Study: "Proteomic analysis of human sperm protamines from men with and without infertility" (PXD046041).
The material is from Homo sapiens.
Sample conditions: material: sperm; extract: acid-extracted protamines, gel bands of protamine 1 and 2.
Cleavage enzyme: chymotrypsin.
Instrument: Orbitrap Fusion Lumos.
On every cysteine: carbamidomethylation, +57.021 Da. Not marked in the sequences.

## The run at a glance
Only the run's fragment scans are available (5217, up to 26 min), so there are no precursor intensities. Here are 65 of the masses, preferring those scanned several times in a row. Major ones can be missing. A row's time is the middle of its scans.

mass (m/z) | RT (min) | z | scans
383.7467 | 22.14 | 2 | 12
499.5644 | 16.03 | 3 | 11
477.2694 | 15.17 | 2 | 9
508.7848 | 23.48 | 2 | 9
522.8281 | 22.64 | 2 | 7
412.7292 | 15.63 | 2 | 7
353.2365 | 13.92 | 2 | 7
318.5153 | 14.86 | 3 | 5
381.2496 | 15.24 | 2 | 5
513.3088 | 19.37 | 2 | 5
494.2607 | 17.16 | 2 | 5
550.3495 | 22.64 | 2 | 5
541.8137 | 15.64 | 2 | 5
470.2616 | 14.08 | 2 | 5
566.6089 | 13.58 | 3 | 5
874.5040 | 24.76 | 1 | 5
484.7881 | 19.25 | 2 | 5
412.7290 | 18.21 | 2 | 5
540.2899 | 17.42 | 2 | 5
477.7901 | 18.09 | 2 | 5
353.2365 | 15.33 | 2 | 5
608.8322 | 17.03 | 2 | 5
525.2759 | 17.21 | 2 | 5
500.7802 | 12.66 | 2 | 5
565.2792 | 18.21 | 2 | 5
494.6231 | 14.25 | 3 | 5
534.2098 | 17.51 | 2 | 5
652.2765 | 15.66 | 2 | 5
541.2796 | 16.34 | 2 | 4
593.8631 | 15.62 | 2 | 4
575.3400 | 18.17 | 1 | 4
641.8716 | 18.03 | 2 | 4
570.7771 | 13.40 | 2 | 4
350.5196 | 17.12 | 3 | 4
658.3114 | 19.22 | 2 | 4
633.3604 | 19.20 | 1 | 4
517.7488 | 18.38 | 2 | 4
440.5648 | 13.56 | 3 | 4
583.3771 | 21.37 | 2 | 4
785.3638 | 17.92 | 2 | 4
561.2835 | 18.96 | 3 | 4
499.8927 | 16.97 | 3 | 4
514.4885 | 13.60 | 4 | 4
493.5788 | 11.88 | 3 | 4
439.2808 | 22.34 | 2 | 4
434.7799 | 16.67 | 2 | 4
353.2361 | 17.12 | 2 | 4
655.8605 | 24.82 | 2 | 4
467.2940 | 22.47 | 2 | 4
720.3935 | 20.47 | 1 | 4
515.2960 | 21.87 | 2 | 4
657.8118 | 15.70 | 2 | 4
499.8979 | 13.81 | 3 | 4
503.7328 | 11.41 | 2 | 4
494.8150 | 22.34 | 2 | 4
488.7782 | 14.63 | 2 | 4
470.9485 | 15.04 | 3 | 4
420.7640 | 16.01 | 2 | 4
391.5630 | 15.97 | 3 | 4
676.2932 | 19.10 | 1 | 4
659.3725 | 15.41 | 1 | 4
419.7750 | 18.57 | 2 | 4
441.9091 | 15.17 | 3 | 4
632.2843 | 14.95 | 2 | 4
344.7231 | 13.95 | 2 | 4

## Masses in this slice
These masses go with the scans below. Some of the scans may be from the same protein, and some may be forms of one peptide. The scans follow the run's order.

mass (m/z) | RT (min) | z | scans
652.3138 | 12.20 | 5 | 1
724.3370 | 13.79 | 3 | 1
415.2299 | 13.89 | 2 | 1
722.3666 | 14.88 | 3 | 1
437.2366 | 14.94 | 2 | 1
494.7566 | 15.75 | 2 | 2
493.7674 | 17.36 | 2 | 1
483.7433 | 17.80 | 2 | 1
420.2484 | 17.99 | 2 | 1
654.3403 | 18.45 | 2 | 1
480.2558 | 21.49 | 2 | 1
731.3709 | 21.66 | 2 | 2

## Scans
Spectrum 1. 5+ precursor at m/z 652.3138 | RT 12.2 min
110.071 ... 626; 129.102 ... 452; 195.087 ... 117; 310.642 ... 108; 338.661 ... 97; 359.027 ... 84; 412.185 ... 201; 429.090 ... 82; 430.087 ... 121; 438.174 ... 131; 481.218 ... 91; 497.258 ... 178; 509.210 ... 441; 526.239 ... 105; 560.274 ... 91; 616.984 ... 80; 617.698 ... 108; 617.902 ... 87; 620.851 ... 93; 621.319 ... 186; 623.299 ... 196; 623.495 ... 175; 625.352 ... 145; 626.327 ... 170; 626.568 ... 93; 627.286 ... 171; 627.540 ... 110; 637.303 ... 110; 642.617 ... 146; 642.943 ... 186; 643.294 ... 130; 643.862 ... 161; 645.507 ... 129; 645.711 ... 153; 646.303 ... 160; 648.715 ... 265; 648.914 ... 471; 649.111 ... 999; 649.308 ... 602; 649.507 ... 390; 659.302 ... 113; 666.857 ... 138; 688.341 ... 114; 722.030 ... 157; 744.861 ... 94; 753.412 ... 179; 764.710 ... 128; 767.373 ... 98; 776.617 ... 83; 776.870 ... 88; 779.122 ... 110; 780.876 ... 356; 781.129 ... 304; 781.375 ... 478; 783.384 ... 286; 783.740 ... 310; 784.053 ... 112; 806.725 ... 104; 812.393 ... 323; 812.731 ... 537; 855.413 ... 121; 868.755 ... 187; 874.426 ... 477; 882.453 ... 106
Identified fragments: y_4 = 497.258, y_5 = 625.352, y_6 = 753.412, y_7 = 882.453, y_11 2+ = 666.857, y_20 3+ = 783.384, y_21 3+ = 812.393, y_22 3+ = 855.413, y_23 3+ = 874.426, b_2 = 195.087, b_4 = 438.174, b_5 = 509.210, b_6 = 637.303, b_8 2+ = 412.185, b_18 3+ = 642.617, b_6-NH3 2+ = 310.642, b_7-H2O 2+ = 338.661, a_5 = 481.218, prec-H2O 5+ = 648.715, prec-NH3 5+ = 648.914, imm(H) = 110.071, prec-NH3 5+ isotope = 649.111, prec-NH3 5+ 2nd isotope = 649.308, prec-NH3 5+ 3rd isotope = 649.507, y_21 3+ isotope = 812.731
Putative peptide: HGENAKGESGQSTNREQDLLSHEQKGRHQ
Estimated probability: 90%
Also possible: none close
Protein: Semenogelin-1 (SEMG1, P04279)

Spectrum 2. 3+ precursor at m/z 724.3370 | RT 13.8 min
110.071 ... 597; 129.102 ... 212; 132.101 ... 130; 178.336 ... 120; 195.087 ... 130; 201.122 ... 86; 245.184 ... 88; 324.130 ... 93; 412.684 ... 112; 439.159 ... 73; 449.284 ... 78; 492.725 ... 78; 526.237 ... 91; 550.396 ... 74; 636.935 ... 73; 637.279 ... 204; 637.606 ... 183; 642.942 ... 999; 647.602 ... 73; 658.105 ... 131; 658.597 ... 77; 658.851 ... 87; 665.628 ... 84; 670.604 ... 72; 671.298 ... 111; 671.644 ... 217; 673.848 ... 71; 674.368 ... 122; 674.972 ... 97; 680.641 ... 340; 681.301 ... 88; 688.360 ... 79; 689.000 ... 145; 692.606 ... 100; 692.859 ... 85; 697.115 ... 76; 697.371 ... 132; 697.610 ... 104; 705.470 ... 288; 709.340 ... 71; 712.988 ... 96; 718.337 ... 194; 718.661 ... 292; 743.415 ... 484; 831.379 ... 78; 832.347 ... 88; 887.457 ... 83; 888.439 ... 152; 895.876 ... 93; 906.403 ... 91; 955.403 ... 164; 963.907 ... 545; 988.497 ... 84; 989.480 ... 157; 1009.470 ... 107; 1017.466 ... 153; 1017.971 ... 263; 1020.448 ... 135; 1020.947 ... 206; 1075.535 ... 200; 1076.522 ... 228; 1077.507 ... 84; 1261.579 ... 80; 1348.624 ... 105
Identified fragments: y_1 = 132.101, y_2 = 245.184, y_7 = 888.439, y_8 = 989.480, y_9 = 1076.522, y_11 = 1261.579, y_12 = 1348.624, y_19 2+ = 1017.466, b_2 = 195.087, b_3 = 324.130, b_17 2+ = 906.403, b_18 2+ = 963.907, b_19 2+ = 1020.448, b_18-NH3 2+ = 955.403, prec-H2O 3+ = 718.337, prec-NH3 3+ = 718.661, imm(H) = 110.071, y_19 2+ isotope = 1017.971, b_19 2+ isotope = 1020.947
Putative peptide: HGENAKGESGQSTN(+0.98)REQDLL
Estimated probability: 30%
Also possible: HGENAKGESGQSTNREQ(+0.98)DLL 25%; HGEN(+0.98)AKGESGQSTNREQDLL 20%; HGENAKGESGQ(+0.98)STNREQDLL 15%
Protein: Semenogelin-1 (SEMG1, P04279)

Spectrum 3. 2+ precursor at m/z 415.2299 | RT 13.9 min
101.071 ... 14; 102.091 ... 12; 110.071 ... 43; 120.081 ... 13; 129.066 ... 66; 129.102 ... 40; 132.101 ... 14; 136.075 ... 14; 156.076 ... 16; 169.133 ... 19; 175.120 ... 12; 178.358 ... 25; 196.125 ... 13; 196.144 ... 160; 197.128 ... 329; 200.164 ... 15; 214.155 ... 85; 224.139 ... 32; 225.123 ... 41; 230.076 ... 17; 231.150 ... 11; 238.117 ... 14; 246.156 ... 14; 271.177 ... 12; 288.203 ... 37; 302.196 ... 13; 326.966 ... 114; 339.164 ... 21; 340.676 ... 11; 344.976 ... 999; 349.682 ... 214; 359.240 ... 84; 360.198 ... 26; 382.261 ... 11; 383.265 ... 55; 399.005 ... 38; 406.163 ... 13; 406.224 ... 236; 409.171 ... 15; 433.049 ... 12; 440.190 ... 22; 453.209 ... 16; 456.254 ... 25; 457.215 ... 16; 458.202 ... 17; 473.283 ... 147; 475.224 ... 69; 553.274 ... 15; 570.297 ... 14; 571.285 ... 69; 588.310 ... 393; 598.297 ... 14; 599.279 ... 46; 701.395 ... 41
Identified fragments: y_1 = 132.101, y_2 = 288.203, y_3 = 359.240, y_4 = 473.283, y_5 = 588.310, y_6 = 701.395, b_6 2+ = 349.682, y_2-NH3 = 271.177, y_4-NH3 = 456.254, y_5-H2O = 570.297, y_5-NH3 = 571.285, b_2-H2O = 224.139, b_2-NH3 = 225.123, b_3-H2O = 339.164, b_4-H2O = 453.209, b_6-H2O 2+ = 340.676, a_1 = 101.071, a_2 = 214.155, prec-H2O 2+ = 406.224, DNAR internal = 457.215
Putative peptide: QIDNARL
Estimated probability: 99%
Also possible: none close
Protein: Keratin, type I cytoskeletal 10 (KRT10, P13645) (or a close relative), a common contaminant

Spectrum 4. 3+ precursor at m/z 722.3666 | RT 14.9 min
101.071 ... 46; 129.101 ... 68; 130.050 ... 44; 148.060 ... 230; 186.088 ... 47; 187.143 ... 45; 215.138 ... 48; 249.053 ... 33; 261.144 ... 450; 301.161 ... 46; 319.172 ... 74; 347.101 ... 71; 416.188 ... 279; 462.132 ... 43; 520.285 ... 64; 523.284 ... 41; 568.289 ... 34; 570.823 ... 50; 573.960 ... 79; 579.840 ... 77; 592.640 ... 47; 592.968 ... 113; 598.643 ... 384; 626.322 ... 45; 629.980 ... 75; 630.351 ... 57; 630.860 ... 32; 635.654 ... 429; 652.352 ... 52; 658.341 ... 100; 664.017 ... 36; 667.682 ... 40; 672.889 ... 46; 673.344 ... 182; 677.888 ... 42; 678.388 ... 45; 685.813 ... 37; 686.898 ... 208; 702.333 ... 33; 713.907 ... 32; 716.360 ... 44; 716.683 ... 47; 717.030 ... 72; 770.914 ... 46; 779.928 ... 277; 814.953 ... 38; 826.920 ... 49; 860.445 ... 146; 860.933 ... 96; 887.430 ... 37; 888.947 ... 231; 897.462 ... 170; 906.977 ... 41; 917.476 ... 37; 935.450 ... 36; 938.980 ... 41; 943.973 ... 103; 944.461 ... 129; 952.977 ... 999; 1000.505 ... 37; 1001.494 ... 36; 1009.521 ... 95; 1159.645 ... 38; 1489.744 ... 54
Identified fragments: y_1 = 148.060, y_2 = 261.144, b_3 = 301.161, b_4 = 416.188, b_9 = 917.476, b_10 2+ = 523.284, b_12 2+ = 630.351, b_13 2+ = 686.898, b_15 2+ = 779.928, b_18 2+ = 952.977, b_19 2+ = 1009.521, y_1-H2O = 130.050, b_11-H2O 2+ = 570.823, b_13-H2O 2+ = 677.888, b_13-NH3 2+ = 678.388, b_14-NH3 2+ = 713.907, b_18-H2O 2+ = 943.973, b_18-NH3 2+ = 944.461, b_19-H2O 2+ = 1000.505, prec-H2O 3+ = 716.360, prec-NH3 3+ = 716.683, IT-CO internal = 187.143, IT internal = 215.138, ADC internal = 347.101
Putative peptide: GSRN(+0.98)GKTSKKITIADCGQ(+0.98)LE
Estimated probability: 98%
Also possible: none close
Protein: Peptidyl-prolyl cis-trans isomerase A (PPIA, P62937)

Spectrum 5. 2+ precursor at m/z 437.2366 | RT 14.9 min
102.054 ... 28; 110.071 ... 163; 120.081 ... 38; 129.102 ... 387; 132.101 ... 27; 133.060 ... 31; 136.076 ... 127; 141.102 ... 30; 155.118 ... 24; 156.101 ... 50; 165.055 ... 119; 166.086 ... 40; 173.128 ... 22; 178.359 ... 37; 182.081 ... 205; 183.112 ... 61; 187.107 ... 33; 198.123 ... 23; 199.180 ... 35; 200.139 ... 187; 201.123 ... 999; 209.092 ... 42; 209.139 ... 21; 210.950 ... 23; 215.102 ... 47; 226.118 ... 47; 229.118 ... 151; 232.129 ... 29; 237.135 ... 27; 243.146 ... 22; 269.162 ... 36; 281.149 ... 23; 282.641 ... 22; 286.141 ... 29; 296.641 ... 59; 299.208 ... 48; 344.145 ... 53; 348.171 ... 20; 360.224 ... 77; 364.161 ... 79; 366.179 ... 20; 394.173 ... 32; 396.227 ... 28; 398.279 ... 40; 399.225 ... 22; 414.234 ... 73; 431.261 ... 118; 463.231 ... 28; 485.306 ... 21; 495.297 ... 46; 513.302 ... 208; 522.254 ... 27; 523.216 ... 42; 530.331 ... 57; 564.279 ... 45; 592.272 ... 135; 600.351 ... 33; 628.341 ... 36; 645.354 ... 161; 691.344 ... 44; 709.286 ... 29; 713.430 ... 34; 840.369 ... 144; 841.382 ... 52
Identified fragments: y_1 = 133.060, y_2 = 232.129, y_3 = 360.224, y_4 = 431.261, y_5 = 530.331, y_6 = 645.354, b_2 = 229.118, b_3 = 344.145, y_2-NH3 = 215.102, y_4-NH3 = 414.234, y_5-NH3 = 513.302, a_2 = 201.123, AK internal = 200.139, DVA internal = 286.141, VAK internal = 299.208, VAKV internal = 398.279, IDVA internal = 399.225
Putative peptide: DIDVAKVN
Estimated probability: 99%
Also possible: none close
Protein: Large ribosomal subunit protein uL23 (RPL23A, P62750)

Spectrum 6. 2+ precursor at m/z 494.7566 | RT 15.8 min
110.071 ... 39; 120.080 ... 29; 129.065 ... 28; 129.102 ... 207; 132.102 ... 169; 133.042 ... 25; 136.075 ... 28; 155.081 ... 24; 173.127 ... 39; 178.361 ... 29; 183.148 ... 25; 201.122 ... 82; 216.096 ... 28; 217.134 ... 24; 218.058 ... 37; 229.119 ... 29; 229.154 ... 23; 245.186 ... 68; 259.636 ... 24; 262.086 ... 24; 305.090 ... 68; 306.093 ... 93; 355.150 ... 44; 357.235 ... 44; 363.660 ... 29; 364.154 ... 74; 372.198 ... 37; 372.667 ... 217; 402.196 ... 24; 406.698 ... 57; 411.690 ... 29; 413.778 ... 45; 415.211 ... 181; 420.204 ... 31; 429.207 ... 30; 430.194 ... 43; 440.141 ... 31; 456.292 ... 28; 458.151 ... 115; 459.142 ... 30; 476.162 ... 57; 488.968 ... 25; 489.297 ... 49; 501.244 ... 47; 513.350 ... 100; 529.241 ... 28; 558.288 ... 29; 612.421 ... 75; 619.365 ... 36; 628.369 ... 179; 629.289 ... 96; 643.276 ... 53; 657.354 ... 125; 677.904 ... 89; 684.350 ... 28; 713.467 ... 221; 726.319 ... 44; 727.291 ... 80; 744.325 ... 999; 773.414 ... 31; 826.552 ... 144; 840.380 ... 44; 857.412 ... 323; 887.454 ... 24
Identified fragments: y_1 = 132.102, y_2 = 245.186, y_6 = 773.414, y_7 = 887.454, b_2 = 216.096, b_3 = 372.198, b_4 = 501.244, b_6 = 744.325, b_6 2+ = 372.667, b_7 = 857.412, b_7 2+ = 429.207, b_6-H2O = 726.319, b_6-NH3 = 727.291, b_6-H2O 2+ = 363.660, b_6-NH3 2+ = 364.154, b_7-NH3 = 840.380, b_7-H2O 2+ = 420.204, DL-CO internal = 201.122, DL internal = 229.119
Putative peptide: TNREQDLL
Estimated probability: 99%
Also possible: none close
Protein: Semenogelin-1 (SEMG1, P04279)

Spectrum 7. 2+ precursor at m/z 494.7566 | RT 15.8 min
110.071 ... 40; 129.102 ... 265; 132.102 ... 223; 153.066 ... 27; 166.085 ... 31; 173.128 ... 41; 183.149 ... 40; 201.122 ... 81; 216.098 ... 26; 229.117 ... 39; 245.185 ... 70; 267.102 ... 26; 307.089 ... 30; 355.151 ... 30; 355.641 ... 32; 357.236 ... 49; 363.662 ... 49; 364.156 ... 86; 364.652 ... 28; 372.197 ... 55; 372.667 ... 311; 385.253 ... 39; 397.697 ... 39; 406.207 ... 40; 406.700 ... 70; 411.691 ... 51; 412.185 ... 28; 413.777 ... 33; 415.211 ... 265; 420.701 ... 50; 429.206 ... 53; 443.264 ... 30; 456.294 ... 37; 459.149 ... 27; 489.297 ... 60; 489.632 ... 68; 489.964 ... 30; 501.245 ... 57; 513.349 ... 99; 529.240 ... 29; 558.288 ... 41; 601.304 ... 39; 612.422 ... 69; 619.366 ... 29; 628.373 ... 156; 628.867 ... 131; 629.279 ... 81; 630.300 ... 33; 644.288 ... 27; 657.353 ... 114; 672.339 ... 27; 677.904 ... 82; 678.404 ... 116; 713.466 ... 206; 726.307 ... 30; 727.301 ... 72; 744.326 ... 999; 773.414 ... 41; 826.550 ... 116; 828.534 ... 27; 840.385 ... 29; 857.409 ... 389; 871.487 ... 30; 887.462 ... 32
Same precursor as scan 6 and at about the same time. Recurring here: scan 6's b_6, b_6 2+, b_7, b_7 2+, y_1, y_2, y_6 and y_7.
Identified fragments: y_1 = 132.102, y_2 = 245.185, y_6 = 773.414, y_7 = 887.462, b_2 = 216.098, b_3 = 372.197, b_4 = 501.245, b_6 = 744.326, b_6 2+ = 372.667, b_7 = 857.409, b_7 2+ = 429.206, b_6-H2O = 726.307, b_6-NH3 = 727.301, b_6-H2O 2+ = 363.662, b_6-NH3 2+ = 364.156, b_7-NH3 = 840.385, b_7-NH3 2+ = 420.701, DL-CO internal = 201.122, DL internal = 229.117
Putative peptide: TNREQDLL
Estimated probability: 99%
Also possible: none close
Protein: Semenogelin-1 (SEMG1, P04279)

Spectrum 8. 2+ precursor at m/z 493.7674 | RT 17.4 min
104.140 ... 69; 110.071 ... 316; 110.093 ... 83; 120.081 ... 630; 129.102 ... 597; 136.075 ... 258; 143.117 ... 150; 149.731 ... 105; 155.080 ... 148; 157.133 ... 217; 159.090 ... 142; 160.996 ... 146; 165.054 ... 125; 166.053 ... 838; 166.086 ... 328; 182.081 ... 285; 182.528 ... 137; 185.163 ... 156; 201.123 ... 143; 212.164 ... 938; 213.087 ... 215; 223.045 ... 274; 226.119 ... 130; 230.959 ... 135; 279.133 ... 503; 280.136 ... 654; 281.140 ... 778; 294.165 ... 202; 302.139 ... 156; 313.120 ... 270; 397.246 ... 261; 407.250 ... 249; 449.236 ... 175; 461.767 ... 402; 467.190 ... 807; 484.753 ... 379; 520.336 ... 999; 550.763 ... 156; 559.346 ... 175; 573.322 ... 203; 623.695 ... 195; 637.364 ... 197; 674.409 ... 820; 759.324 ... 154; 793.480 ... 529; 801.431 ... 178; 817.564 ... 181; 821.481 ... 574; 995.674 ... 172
Identified fragments: y_1 = 166.053, y_2 = 313.120, y_4 = 467.190, b_2 = 294.165, b_3 = 407.250, b_4 = 520.336, b_6 = 674.409, b_7 = 821.481, a_7 = 793.480, prec-CH4SO 2+ = 461.767, prec-H2O 2+ = 484.753, imm(H) = 110.071, imm(F) = 120.081
Putative peptide: HRIIPGFM(+15.99)
Estimated probability: 98%
Also possible: none close
Protein: Peptidyl-prolyl cis-trans isomerase A (PPIA, P62937) (or a close relative)

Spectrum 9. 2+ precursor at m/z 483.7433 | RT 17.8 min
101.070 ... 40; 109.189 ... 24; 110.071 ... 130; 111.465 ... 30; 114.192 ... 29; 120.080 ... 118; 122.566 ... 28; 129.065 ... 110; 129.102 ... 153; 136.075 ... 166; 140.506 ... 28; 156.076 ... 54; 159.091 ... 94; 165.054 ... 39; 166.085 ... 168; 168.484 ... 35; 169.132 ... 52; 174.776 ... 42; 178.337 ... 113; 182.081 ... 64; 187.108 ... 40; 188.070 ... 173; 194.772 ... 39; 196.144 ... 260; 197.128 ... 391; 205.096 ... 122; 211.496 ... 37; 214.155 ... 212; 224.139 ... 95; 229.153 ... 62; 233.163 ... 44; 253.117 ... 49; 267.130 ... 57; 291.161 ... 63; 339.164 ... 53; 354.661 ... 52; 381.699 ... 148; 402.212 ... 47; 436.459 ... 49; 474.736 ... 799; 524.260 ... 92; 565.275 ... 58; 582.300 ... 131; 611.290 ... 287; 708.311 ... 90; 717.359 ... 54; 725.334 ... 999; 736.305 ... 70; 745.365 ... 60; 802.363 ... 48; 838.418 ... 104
Identified fragments: y_1 = 205.096, y_3 = 524.260, y_4 = 611.290, y_5 = 725.334, y_6 = 838.418, b_6 2+ = 381.699, y_5-NH3 = 708.311, y_5-NH3 2+ = 354.661, b_2-H2O = 224.139, b_3-NH3 = 339.164, b_5-NH3 = 582.300, b_5-H2O 2+ = 291.161, b_6-NH3 = 745.365, a_1 = 101.070, a_2 = 214.155, prec-H2O 2+ = 474.736, imm(Y) = 136.075, imm(W) = 159.091
Putative peptide: QINSRYW
Estimated probability: 99%
Also possible: none close
Protein: Lysozyme C (LYZ, P61626)

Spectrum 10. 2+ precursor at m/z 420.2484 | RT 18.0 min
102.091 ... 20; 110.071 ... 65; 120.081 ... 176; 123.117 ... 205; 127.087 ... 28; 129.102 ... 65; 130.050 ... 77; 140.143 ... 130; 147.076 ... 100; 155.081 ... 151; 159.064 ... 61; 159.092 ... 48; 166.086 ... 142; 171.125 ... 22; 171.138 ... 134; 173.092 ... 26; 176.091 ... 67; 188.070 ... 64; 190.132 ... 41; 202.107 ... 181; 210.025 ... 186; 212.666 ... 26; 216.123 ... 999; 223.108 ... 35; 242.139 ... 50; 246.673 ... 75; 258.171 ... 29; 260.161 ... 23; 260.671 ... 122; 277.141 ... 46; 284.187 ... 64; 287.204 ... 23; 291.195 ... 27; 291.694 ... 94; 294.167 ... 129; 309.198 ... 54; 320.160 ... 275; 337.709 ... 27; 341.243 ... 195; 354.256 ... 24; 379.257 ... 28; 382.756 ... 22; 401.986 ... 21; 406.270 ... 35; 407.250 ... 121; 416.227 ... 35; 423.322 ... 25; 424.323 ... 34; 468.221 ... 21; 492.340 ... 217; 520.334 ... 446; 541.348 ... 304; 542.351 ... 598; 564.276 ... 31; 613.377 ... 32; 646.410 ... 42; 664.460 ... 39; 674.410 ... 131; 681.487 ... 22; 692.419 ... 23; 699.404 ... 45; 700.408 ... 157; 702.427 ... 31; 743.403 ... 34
Relative to scan 8, the neutral mass is about 147.04 Da lighter. The peaks in common include that scan's b_2, b_3, b_4 and b_6. Shifted by that mass: scan 8's y_2 to 166.086 (y_1 here), y_4 to 320.160 (y_3 here).
Identified fragments: y_1 = 166.086, y_2 = 223.108, y_3 = 320.160, y_6 = 702.427, b_2 = 294.167, b_3 = 407.250, b_4 = 520.334, b_4 2+ = 260.671, b_5 2+ = 309.198, b_6 = 674.410, b_6 2+ = 337.709, b_2-NH3 = 277.141, a_3 = 379.257, a_4 = 492.340, a_6 = 646.410, imm(H) = 110.071, imm(F) = 120.081
Putative peptide: HRIIPGF
Estimated probability: 98%
Also possible: none close
Protein: Peptidyl-prolyl cis-trans isomerase A (PPIA, P62937) (or a close relative)

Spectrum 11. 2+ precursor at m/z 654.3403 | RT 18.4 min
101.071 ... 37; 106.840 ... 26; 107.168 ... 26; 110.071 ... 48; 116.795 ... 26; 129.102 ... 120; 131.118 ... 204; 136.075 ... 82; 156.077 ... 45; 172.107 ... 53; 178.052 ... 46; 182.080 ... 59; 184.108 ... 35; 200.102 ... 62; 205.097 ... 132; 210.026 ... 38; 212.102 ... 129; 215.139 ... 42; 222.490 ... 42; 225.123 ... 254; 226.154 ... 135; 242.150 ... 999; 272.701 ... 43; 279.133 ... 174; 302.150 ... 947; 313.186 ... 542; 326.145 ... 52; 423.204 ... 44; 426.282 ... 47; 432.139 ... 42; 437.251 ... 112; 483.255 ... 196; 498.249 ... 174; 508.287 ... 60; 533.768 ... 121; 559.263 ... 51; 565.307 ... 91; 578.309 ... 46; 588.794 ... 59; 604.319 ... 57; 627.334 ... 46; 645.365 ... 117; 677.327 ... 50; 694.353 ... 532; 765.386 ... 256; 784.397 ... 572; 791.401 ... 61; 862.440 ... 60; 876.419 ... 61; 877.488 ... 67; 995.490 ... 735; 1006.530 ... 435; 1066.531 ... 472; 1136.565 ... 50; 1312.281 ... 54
Identified fragments: y_1 = 205.097, y_2 = 302.150, y_6 = 784.397, y_8 = 995.490, y_8 2+ = 498.249, y_9 = 1066.531, y_9 2+ = 533.768, b_2 = 242.150, b_3 = 313.186, b_8 = 877.488, b_9 = 1006.530, y_10-H2O 2+ = 588.794, b_2-NH3 = 225.123, QA-CO internal = 172.107, PN-CO internal = 184.108, QA internal = 200.102, PN internal = 212.102, PK internal = 226.154, PNPK internal = 437.251, PKQE internal = 483.255, PNPKQ internal = 565.307, PNPKQE internal = 694.353, imm(Q) = 101.071
Putative peptide: IQAPNPKQEPW
Estimated probability: 99%
Also possible: none close
Protein: Semenogelin-1 (SEMG1, P04279)

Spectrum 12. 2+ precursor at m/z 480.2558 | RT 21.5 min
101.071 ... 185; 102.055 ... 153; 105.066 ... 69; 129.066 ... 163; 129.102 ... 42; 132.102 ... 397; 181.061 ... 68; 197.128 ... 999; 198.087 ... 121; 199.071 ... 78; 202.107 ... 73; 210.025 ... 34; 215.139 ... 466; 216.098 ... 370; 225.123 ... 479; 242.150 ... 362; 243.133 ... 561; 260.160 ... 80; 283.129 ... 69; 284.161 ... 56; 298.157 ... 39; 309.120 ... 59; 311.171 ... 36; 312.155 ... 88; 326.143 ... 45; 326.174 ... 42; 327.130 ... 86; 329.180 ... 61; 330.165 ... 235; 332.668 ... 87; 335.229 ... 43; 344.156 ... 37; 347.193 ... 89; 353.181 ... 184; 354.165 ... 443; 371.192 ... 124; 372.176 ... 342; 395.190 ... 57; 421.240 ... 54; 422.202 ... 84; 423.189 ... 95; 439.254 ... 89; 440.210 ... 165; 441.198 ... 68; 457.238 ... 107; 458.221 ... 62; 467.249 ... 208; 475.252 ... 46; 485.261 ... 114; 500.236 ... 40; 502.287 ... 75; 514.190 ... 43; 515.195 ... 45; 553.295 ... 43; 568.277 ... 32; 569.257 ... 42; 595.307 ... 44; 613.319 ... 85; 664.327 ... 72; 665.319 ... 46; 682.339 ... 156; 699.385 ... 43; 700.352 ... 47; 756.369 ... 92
Identified fragments: y_1 = 132.102, y_2 = 260.160, y_3 = 347.193, y_4 = 475.252, b_2 = 243.133, b_3 = 372.176, b_4 = 485.261, b_5 = 613.319, b_6 = 700.352, y_2-H2O = 242.150, y_3-H2O = 329.180, y_3-NH3 = 330.165, y_4-H2O = 457.238, y_4-NH3 = 458.221, b_2-H2O = 225.123, b_3-H2O = 354.165, b_4-H2O = 467.249, b_5-H2O = 595.307, b_6-H2O = 682.339, a_1 = 102.055, a_2 = 215.139, QS-H2O internal = 198.087, QS internal = 216.098, QSQ-H2O internal = 326.143, QSQ internal = 344.156, ELQ-H2O internal = 353.181, ELQ internal = 371.192, imm(Q) = 101.071
Putative peptide: EIELQSQL
Estimated probability: 95%
Also possible: none close
Protein: Keratin, type I cytoskeletal 10 (KRT10, P13645) (or a close relative), a common contaminant

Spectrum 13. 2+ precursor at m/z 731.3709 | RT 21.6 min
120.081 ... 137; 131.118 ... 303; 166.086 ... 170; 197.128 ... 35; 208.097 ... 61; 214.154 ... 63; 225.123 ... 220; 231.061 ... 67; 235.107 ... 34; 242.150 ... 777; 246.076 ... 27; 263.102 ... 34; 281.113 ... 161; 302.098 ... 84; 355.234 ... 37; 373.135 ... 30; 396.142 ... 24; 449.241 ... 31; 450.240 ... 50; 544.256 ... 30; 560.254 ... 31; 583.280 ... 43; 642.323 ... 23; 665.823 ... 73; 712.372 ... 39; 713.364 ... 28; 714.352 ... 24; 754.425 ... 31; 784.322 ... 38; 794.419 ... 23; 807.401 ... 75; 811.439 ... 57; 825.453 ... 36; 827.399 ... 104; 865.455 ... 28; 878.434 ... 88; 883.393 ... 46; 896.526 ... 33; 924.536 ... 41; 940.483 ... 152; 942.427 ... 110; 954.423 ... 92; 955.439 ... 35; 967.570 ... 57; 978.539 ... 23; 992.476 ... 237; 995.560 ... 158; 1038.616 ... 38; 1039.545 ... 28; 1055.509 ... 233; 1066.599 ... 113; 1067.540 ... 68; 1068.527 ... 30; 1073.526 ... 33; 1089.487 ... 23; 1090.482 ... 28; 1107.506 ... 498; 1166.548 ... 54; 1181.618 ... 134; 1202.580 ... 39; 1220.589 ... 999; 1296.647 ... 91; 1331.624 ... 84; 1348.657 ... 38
Identified fragments: y_1 = 166.086, y_2 = 281.113, y_3 = 396.142, y_7 = 807.401, y_8 = 878.434, y_9 = 992.476, y_10 = 1107.506, y_11 = 1220.589, y_12 = 1348.657, b_2 = 242.150, b_3 = 355.234, b_7 = 811.439, b_8 = 924.536, b_9 = 995.560, b_10 = 1066.599, b_11 = 1181.618, b_12 = 1296.647, y_2-H2O = 263.102, y_10-H2O = 1089.487, y_10-NH3 = 1090.482, y_11-H2O = 1202.580, y_12-NH3 = 1331.624, y_12-H2O 2+ = 665.823, b_2-NH3 = 225.123, b_7-NH3 = 794.419, b_9-NH3 = 978.539, a_2 = 214.154, a_8 = 896.526, a_9 = 967.570, DD internal = 231.061, ADD internal = 302.098, AADD internal = 373.135, imm(F) = 120.081
Putative peptide: LQIDNARLAADDF
Estimated probability: 99%
Also possible: none close
Protein: Keratin, type I cytoskeletal 10 (KRT10, P13645) (or a close relative), a common contaminant

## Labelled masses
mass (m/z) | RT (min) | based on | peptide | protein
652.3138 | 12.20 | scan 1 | HGENAKGESGQSTNREQDLLSHEQKGRHQ | SEMG1
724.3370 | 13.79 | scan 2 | HGENAKGESGQSTN(+0.98)REQDLL (site uncertain) | SEMG1
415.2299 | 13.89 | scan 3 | QIDNARL | KRT10 (or a close relative), a contaminant
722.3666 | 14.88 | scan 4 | GSRN(+0.98)GKTSKKITIADCGQ(+0.98)LE | PPIA
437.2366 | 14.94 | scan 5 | DIDVAKVN | RPL23A
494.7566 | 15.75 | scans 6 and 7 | TNREQDLL | SEMG1
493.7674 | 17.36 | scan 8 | HRIIPGFM(+15.99) | PPIA (or a close relative)
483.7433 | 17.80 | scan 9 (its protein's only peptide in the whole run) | QINSRYW | LYZ (rests on one peptide)
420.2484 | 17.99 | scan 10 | HRIIPGF | PPIA (or a close relative)
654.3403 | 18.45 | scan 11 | IQAPNPKQEPW | SEMG1
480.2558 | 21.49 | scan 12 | EIELQSQL | KRT10 (or a close relative), a contaminant
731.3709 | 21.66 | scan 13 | LQIDNARLAADDF | KRT10 (or a close relative), a contaminant

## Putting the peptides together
- Scans 1, 2, 6, 7 and 11: 4 peptides of Semenogelin-1 (SEMG1, P04279). These scans cover residues 388-427 of its 462 residues.
- Scans 3, 12 and 13: 3 peptides of Keratin, type I cytoskeletal 10 (KRT10, P13645), a common contaminant. These scans cover residues 222-234 and 376-383 of its 584 residues. Each could also come from a close relative.
- Scans 4, 8 and 10: 3 peptides of Peptidyl-prolyl cis-trans isomerase A (PPIA, P62937). These scans cover residues 54-61 and 146-165 of its 165 residues. 2 of the peptides could also come from a close relative.